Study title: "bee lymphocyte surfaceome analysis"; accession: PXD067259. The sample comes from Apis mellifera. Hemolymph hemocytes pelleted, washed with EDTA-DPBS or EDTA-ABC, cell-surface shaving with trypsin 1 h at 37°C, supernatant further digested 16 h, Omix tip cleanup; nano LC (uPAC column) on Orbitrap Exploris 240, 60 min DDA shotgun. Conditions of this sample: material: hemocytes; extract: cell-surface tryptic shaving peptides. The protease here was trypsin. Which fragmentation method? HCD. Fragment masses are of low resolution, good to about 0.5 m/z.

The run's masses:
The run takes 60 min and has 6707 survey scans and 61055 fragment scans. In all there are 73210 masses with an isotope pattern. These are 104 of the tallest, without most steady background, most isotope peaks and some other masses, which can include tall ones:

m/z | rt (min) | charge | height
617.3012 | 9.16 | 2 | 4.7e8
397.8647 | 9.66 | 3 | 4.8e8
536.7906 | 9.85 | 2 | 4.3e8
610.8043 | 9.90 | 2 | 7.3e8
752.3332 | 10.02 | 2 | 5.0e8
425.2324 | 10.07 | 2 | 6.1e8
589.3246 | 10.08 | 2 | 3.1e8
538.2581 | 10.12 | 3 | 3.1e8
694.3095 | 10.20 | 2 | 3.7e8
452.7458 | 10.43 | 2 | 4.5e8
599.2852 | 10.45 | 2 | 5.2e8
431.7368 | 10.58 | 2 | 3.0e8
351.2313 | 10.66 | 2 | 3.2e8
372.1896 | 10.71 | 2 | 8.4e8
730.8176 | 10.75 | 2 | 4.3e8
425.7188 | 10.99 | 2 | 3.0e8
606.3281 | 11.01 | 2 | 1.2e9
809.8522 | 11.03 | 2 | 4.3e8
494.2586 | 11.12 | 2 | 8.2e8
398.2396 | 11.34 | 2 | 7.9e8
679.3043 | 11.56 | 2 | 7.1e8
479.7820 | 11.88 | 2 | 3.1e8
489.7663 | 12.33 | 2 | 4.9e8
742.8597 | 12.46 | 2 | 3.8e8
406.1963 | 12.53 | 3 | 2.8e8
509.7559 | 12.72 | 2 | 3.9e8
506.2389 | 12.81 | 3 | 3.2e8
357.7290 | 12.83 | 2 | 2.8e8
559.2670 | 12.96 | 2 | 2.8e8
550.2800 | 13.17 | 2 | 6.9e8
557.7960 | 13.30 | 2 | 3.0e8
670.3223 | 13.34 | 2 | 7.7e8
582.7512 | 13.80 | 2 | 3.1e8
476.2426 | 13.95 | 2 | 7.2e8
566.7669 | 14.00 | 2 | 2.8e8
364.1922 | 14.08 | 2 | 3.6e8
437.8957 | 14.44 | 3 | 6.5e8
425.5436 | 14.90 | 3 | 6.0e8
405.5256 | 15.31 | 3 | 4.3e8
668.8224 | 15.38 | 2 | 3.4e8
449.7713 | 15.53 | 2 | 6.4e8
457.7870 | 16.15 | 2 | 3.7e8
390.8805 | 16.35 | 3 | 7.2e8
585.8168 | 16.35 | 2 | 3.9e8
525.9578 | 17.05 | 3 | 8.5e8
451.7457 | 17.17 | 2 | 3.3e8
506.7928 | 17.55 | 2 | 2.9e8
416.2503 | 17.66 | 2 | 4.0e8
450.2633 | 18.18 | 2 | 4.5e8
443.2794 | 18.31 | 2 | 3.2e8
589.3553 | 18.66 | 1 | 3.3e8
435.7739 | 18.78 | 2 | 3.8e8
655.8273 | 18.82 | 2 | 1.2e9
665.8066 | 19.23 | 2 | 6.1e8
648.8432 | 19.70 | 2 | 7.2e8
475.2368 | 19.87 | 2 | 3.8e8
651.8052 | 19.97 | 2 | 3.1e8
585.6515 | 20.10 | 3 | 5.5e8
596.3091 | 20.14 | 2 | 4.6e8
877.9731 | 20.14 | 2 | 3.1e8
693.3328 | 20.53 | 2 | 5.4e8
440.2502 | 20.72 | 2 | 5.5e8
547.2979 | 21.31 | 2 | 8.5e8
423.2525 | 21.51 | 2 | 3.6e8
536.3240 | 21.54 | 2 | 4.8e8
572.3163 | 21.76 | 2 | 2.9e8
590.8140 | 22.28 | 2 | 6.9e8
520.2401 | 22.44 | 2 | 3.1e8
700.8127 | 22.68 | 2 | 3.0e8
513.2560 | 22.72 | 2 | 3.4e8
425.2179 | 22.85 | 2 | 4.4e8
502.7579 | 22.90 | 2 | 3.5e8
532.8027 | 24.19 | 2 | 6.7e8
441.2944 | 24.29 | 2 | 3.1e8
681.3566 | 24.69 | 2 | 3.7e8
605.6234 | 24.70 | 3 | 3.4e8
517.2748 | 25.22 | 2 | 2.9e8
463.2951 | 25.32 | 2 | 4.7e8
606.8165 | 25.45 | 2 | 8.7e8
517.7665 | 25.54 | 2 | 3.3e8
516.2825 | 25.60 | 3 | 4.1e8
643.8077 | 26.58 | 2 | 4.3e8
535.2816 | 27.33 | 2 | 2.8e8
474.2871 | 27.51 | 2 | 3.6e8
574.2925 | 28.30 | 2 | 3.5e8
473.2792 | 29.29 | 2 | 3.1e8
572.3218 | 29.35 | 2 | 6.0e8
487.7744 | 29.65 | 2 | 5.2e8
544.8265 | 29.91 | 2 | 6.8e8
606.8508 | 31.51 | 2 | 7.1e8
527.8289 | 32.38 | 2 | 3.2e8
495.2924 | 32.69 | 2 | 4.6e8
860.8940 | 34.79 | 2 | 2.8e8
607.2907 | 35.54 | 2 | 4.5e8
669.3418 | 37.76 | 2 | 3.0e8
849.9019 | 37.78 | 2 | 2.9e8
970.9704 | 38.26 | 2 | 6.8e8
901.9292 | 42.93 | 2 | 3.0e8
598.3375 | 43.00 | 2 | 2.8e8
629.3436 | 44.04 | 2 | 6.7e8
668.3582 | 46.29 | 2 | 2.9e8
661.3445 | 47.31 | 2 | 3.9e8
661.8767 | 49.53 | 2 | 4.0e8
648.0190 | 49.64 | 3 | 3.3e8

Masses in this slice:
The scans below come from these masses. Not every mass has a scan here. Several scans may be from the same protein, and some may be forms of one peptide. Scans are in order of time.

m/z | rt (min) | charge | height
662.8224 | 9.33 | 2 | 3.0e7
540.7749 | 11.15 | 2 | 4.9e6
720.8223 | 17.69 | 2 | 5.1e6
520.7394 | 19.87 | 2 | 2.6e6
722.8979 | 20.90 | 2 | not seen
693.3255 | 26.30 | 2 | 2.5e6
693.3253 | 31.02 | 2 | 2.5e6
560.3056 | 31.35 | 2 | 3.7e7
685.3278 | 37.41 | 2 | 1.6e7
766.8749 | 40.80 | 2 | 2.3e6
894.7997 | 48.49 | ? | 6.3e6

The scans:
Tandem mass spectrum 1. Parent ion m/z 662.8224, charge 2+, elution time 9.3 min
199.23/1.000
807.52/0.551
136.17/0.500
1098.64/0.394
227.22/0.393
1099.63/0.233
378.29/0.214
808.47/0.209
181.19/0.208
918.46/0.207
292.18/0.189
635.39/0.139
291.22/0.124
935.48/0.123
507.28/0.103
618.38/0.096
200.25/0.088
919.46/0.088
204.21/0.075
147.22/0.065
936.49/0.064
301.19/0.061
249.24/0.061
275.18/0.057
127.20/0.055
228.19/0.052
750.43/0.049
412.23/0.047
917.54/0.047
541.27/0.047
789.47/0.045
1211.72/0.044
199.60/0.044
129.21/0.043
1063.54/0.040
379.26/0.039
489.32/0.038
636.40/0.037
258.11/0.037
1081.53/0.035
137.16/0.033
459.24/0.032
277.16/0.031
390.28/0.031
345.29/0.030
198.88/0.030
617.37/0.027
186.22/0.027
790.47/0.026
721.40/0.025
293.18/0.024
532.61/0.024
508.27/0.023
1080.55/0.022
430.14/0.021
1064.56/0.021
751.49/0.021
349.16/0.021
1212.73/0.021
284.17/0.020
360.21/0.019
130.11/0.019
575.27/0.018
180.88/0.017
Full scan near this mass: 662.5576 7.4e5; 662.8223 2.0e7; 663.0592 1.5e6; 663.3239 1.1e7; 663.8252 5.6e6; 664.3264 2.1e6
Call: IIYQGDQESSGK
How sure: firm, 99%
Interpreted peaks:
147.22  y1
204.21  y2
291.22  y3
378.29  y4
507.28  y5
635.39  y6
750.43  y7
807.52  y8
935.48  y9
1098.64  y10
1211.72  y11
227.22  b2
390.28  b3
129.21  y1-H2O
186.22  y2-H2O
360.21  y4-H2O
489.32  y5-H2O
617.37  y6-H2O
618.38  y6-NH3
789.47  y8-H2O
917.54  y9-H2O
918.46  y9-NH3
1080.55  y10-H2O
1081.53  y10-NH3
199.23  a2
136.17  Y immonium
379.26  y4+i
508.27  y5+i
636.40  y6+i
751.49  y7+i
808.47  y8+i
919.46  y9-NH3+i
936.49  y9+i
1099.63  y10+i
1212.73  y11+i

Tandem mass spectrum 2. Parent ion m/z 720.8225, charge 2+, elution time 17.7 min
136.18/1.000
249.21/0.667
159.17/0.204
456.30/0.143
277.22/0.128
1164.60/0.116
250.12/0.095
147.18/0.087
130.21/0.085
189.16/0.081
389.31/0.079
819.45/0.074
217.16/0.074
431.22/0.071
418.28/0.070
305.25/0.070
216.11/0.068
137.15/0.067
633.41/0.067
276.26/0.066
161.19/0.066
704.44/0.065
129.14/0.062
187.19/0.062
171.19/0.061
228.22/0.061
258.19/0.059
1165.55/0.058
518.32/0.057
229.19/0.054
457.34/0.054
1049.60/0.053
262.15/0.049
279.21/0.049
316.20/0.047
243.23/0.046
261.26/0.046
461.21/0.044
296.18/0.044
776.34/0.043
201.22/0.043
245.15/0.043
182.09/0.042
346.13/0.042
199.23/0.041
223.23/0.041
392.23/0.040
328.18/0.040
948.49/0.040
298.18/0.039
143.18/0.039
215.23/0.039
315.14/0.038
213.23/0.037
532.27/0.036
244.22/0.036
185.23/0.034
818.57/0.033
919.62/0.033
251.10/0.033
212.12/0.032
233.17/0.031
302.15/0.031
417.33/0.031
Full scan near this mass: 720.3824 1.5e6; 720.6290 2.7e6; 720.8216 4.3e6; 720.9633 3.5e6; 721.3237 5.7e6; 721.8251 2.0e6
Call: YLDTEDADEIEK
How sure: firm, 99%
Interpreted peaks:
147.18  y1
276.26  y2
389.31  y3
518.32  y4
633.41  y5
704.44  y6
819.45  y7
948.49  y8
1049.60  y9
1164.60  y10
277.22  b2
392.23  b3
1165.55  b10
129.14  y1-H2O
130.21  y1-NH3
258.19  y2-H2O
249.21  a2

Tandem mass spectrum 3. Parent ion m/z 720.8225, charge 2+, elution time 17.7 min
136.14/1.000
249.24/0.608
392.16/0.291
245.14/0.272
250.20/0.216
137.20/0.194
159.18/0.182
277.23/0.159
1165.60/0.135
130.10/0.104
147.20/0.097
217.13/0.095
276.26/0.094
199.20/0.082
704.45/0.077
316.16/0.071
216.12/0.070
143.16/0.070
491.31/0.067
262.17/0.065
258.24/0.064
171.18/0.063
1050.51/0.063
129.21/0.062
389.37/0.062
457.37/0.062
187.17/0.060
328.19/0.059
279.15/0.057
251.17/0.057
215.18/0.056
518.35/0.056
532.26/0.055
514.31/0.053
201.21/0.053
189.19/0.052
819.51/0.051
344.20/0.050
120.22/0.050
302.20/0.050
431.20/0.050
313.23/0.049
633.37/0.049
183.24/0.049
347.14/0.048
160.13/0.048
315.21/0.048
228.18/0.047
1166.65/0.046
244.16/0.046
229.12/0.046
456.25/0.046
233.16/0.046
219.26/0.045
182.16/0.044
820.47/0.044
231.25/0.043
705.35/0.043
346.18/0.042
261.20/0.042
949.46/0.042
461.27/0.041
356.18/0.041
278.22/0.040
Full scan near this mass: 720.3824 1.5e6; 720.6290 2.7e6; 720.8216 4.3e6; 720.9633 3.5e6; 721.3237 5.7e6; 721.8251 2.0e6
Same precursor as scan 2 and at about the same time. Recurring here: that scan's b10, y1, y2, y3, y4, y5, y6 and y7.
Call: YLDTEDADEIEK
How sure: firm, 99%
Interpreted peaks:
147.20  y1
276.26  y2
389.37  y3
518.35  y4
633.37  y5
704.45  y6
819.51  y7
277.23  b2
392.16  b3
1165.60  b10
129.21  y1-H2O
130.10  y1-NH3
258.24  y2-H2O
249.24  a2
705.35  y6+i
1166.65  b10+i

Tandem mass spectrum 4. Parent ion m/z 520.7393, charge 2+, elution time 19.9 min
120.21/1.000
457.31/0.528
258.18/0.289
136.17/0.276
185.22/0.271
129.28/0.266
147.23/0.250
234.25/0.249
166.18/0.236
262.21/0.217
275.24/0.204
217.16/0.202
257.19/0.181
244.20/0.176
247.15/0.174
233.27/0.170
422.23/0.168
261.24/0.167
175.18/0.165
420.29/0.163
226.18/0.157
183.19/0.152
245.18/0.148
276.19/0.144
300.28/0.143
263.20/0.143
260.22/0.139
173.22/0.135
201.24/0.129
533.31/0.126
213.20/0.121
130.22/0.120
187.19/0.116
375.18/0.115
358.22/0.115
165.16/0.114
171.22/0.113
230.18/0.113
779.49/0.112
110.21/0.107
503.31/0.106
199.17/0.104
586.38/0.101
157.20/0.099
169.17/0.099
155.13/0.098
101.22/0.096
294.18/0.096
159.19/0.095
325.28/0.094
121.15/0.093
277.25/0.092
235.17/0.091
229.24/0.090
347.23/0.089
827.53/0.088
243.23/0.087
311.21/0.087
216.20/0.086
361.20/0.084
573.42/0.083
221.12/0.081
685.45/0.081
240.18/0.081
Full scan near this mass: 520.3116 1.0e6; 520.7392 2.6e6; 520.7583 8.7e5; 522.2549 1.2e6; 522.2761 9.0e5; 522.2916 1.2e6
Call: FNMDIGESK
How sure: firm, 99%
Interpreted peaks:
147.23  y1
420.29  y4
533.31  y5
779.49  y7
262.21  b2
129.28  y1-H2O
244.20  b2-H2O
375.18  b3-H2O
234.25  y2 or a2

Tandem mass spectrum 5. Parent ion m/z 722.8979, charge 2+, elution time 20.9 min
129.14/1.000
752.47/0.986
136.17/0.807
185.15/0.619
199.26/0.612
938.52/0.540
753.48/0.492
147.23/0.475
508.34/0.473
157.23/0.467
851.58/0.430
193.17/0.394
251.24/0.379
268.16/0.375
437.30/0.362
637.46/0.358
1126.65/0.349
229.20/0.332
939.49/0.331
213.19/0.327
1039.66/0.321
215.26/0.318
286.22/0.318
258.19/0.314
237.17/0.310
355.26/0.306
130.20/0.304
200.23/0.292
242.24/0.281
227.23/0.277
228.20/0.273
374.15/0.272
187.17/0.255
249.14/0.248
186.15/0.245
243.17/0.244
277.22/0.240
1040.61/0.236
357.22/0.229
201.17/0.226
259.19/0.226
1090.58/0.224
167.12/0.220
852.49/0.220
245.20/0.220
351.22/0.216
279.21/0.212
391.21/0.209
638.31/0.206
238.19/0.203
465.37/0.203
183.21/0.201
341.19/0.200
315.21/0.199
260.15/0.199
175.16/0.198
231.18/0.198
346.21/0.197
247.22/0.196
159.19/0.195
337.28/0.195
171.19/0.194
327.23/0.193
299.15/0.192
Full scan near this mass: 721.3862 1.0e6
Call: LLKEEETLDNIK
How sure: good, 90%
Interpreted peaks:
147.23  y1
374.15  y3
1090.58  y9
227.23  b2
355.26  b3
129.14  y1-H2O
242.24  y2-H2O
357.22  y3-NH3
337.28  b3-H2O
938.52  b8-H2O
199.26  a2
327.23  a3
939.49  b8-H2O+i

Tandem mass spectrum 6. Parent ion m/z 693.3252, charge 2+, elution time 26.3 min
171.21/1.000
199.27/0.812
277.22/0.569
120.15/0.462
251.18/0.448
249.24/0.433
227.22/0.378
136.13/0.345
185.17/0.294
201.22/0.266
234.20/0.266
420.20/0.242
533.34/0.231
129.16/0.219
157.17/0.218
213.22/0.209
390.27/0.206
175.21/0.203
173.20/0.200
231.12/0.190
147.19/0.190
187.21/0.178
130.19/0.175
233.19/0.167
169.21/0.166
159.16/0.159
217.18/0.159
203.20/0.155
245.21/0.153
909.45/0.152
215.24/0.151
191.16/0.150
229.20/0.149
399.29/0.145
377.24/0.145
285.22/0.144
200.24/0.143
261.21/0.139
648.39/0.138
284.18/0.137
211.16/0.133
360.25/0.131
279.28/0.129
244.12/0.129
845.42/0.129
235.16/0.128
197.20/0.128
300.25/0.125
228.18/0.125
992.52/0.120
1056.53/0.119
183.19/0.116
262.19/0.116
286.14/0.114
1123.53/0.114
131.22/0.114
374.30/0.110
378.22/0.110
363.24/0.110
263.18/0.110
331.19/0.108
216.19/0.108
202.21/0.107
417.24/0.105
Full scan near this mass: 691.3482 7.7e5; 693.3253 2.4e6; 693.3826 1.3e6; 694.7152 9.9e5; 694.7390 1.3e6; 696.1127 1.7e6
Compared with scan 4, this peptide measures about 345.17 Da heavier. The peaks in common include scan 4's y1, y4 and y5.
Call: VVMFNM[Oxidation]DIGESK
How sure: firm, 99%
Interpreted peaks:
147.19  y1
234.20  y2
363.24  y3
420.20  y4
533.34  y5
648.39  y6
909.45  y8
1056.53  y9
199.27  b2
129.16  y1-H2O
217.18  y2-NH3
171.21  a2
120.15  F immonium

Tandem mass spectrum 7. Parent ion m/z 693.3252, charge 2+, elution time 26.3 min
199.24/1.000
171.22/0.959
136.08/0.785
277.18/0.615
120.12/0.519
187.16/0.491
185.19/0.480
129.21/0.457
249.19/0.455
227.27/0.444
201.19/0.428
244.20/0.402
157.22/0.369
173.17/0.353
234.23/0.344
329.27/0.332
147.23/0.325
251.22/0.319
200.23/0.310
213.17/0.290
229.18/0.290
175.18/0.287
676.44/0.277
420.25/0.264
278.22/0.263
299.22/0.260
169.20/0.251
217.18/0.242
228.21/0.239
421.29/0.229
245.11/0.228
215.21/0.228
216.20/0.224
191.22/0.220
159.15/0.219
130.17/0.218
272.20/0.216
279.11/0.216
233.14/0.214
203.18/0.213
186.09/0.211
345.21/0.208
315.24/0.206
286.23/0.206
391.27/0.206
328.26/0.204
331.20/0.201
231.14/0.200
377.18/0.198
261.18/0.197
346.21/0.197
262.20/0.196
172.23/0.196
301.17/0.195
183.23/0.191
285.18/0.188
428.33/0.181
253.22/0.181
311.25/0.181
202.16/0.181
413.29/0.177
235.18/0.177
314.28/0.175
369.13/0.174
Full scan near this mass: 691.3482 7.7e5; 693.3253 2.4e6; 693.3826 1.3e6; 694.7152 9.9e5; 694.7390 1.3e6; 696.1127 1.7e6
Same precursor as scan 6 and at about the same time. A modification may sit on another residue here, which would move the fragments between the two sites. The peaks in common include that scan's b2, y1, y2 and y4.
Call: VVM[Oxidation]FNMDIGESK
How sure: fair, 70%
Not ruled out: VVMFNM[Oxidation]DIGESK [speculative, 15%]
Interpreted peaks (top candidate):
147.23  y1
234.23  y2
420.25  y4
199.24  b2
129.21  y1-H2O
217.18  y2-NH3
345.21  y3-H2O
328.26  b3-H2O
171.22  a2
120.12  F immonium

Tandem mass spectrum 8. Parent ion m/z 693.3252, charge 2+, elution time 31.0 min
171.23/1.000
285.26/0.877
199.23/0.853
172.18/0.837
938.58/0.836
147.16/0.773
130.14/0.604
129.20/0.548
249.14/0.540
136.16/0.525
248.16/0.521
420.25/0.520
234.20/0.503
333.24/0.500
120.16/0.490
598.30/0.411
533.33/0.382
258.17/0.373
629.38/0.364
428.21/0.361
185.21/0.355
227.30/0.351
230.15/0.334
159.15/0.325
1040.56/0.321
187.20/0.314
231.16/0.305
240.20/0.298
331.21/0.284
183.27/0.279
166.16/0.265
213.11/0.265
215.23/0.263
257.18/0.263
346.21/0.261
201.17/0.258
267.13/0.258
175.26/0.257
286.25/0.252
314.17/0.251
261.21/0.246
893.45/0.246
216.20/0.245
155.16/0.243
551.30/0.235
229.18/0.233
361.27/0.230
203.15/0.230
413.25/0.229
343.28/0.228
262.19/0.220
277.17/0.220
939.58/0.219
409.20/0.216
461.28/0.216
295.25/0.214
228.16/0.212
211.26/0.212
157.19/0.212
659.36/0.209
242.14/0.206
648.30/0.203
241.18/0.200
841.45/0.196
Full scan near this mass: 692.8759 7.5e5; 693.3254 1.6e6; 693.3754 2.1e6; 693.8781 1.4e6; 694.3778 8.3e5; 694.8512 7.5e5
Same precursor as scan 6, but 5 min later. A modification may sit on another residue here, which would move the fragments between the two sites. The peaks in common include that scan's b2, y1, y2, y4, y5 and y6.
Call: VVM[Oxidation]FNMDIGESK
How sure: firm, 99%
Interpreted peaks:
147.16  y1
234.20  y2
420.25  y4
533.33  y5
648.30  y6
893.45  y8
1040.56  y9
199.23  b2
346.21  b3
129.20  y1-H2O
171.23  a2
120.16  F immonium

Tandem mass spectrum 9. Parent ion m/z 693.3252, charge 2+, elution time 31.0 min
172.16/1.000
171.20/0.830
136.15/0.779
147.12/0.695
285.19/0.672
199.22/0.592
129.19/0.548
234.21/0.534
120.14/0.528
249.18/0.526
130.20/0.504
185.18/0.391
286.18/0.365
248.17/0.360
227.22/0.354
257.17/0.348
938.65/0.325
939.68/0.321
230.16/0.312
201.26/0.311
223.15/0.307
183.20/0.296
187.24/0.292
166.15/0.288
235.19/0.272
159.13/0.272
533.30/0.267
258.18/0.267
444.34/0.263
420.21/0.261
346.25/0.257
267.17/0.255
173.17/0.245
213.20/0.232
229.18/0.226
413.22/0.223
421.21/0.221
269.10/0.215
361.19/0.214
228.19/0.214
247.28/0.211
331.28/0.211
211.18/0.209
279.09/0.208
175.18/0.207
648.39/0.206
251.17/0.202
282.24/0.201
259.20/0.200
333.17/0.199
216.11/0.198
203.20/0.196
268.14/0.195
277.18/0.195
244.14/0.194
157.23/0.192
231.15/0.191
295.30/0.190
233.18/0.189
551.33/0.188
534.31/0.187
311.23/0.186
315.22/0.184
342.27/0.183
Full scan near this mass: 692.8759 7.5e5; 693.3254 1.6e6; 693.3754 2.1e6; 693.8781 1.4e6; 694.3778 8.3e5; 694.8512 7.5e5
The same precursor as scan 6, but 5 min later. A modification may sit on another residue here, which would move the fragments between the two sites. The peaks in common include that scan's b2, y1, y2, y4, y5 and y6.
Call: VVM[Oxidation]FNMDIGESK
How sure: fair, 75%
Not ruled out: VVMFNM[Oxidation]DIGESK [speculative, 20%]
Interpreted peaks (top candidate):
147.12  y1
234.21  y2
420.21  y4
533.30  y5
648.39  y6
199.22  b2
346.25  b3
129.19  y1-H2O
216.11  y2-H2O
171.20  a2
120.14  F immonium

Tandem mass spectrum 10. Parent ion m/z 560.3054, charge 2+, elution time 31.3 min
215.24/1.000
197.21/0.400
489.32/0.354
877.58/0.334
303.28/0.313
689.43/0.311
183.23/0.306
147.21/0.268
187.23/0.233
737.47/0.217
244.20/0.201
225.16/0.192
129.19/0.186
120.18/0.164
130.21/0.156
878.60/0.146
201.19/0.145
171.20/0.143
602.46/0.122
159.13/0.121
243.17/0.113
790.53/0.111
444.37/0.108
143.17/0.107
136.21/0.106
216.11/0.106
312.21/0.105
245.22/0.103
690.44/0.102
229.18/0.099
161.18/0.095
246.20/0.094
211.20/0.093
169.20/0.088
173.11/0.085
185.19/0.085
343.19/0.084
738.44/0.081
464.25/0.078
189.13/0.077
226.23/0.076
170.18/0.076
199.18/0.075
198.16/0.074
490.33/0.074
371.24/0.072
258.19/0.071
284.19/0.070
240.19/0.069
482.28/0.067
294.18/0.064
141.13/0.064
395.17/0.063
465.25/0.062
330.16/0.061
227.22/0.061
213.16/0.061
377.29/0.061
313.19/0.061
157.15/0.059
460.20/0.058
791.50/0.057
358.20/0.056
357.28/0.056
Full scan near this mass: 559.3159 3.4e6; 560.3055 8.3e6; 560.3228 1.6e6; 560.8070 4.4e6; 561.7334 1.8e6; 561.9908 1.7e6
Call: ELSTSLWGVK
How sure: firm, 99%
Interpreted peaks:
147.21  y1
303.28  y3
489.32  y4
602.46  y5
689.43  y6
790.53  y7
877.58  y8
243.17  b2
330.16  b3
129.19  y1-H2O
229.18  y2-NH3
225.16  b2-H2O
312.21  b3-H2O
215.24  a2
159.13  W immonium
690.44  y6+i
791.50  y7+i
878.60  y8+i

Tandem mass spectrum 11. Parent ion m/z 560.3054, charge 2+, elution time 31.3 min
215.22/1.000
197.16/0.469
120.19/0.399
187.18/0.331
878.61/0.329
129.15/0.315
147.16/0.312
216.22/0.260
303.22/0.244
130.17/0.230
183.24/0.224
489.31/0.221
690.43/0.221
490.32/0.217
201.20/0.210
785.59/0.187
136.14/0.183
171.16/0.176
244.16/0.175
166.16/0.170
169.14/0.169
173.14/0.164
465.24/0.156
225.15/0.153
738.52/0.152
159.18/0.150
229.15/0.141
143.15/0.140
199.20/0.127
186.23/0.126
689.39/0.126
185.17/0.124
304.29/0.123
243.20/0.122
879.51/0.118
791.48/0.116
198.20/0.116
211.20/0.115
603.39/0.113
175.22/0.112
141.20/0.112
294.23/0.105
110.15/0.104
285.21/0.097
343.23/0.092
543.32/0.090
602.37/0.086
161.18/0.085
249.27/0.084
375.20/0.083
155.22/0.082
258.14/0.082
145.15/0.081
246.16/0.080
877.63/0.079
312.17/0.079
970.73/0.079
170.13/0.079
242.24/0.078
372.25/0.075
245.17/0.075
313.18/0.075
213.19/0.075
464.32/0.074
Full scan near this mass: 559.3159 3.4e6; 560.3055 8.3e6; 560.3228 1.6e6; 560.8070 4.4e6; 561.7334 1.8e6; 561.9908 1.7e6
Same precursor as scan 10 and at about the same time. The peaks in common include that scan's b2, y1, y3, y4, y5, y6 and y8.
Call: ELSTSLWGVK
How sure: firm, 99%
Interpreted peaks:
147.16  y1
246.16  y2
303.22  y3
489.31  y4
602.37  y5
689.39  y6
877.63  y8
243.20  b2
129.15  y1-H2O
229.15  y2-NH3
285.21  y3-H2O
225.15  b2-H2O
312.17  b3-H2O
215.22  a2
159.18  W immonium

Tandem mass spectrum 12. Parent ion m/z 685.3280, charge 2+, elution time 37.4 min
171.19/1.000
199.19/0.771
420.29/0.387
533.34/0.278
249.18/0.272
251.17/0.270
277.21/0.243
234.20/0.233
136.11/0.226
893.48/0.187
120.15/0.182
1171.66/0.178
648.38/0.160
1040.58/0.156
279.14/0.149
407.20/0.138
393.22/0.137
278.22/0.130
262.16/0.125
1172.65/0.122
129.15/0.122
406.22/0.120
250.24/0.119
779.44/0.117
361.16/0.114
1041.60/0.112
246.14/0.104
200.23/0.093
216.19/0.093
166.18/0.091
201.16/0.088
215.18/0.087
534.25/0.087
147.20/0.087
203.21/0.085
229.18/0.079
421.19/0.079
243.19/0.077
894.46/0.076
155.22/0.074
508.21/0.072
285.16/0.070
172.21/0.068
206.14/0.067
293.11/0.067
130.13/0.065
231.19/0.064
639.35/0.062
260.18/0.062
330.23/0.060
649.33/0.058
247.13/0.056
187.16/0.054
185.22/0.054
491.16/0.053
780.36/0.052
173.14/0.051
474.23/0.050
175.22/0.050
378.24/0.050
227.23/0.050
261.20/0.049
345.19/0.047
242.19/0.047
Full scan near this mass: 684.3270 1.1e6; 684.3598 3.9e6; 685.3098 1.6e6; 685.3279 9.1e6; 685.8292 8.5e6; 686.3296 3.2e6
Compared with scan 6, this peptide measures about 15.99 Da lighter. Shared peaks include that scan's b2, y1, y2, y4, y5 and y6. Moved by the same mass: that scan's y8 to 893.48, y9 to 1040.58.
Call: VVMFNMDIGESK
How sure: firm, 99%
Interpreted peaks:
147.20  y1
234.20  y2
420.29  y4
533.34  y5
648.38  y6
779.44  y7
893.48  y8
1040.58  y9
1171.66  y10
199.19  b2
330.23  b3
129.15  y1-H2O
216.19  y2-H2O
345.19  y3-H2O
171.19  a2
120.15  F immonium
421.19  y4+i
534.25  y5+i
649.33  y6+i
780.36  y7+i
894.46  y8+i
1041.60  y9+i
1172.65  y10+i

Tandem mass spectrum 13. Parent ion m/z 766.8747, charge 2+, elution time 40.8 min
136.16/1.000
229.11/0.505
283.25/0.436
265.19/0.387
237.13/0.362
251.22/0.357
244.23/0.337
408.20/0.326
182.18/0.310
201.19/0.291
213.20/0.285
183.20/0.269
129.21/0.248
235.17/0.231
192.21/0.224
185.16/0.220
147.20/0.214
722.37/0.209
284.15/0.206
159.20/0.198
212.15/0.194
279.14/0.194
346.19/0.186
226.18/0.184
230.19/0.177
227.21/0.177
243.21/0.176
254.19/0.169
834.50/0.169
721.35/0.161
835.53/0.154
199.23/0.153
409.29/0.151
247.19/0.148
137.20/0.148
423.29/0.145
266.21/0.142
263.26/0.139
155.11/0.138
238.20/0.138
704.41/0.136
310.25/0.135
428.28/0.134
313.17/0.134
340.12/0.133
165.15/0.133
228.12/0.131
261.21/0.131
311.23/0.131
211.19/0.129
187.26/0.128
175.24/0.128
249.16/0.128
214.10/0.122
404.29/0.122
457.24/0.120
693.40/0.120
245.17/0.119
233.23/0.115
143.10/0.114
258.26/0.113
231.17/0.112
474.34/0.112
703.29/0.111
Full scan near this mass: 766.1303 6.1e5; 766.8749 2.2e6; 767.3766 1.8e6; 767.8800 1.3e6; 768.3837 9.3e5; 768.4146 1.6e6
Call: YTFATHIPGVYTY
How sure: fair, 75%
Interpreted peaks:
182.18  y1
283.25  y2
265.19  b2
721.35  b6
834.50  b7
428.28  y3-H2O
247.19  b2-H2O
237.13  a2

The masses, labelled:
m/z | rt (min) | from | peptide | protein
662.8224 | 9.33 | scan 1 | IIYQGDQESSGK | Transmembrane emp24 domain-containing protein (A0A7M7GTG7)
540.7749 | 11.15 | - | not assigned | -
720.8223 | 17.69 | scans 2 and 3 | YLDTEDADEIEK | RNA helicase (A0A7M7R9E4)
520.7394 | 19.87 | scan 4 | FNMDIGESK | Transmembrane emp24 domain-containing protein (A0A7M7GTG7)
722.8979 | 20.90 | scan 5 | LLKEEETLDNIK | RNA helicase (A0A7M7R9E4)
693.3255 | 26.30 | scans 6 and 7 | VVMFNM[Oxidation]DIGESK | Transmembrane emp24 domain-containing protein (A0A7M7GTG7)
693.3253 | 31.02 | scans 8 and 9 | VVM[Oxidation]FNMDIGESK | Transmembrane emp24 domain-containing protein (A0A7M7GTG7)
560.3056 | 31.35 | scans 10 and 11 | ELSTSLWGVK | Transmembrane emp24 domain-containing protein (A0A7M7GTG7)
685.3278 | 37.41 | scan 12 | VVMFNMDIGESK | Transmembrane emp24 domain-containing protein (A0A7M7GTG7)
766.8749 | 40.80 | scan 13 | YTFATHIPGVYTY (uncertain) | Transmembrane emp24 domain-containing protein (A0A7M7GTG7), if the peptide is right
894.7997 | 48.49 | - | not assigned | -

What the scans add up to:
- Scans 1, 4, 6, 7, 8, 9, 10, 11 and 12: 4 peptides of Transmembrane emp24 domain-containing protein (552602, A0A7M7GTG7). These scans cover residues 67-78, 104-115 and 140-149 of its 205 residues. Scan 13 may belong here too.
- Scans 2, 3 and 5: 2 peptides of RNA helicase (552567, A0A7M7R9E4). These scans cover residues 293-304 and 461-472 of its 475 residues.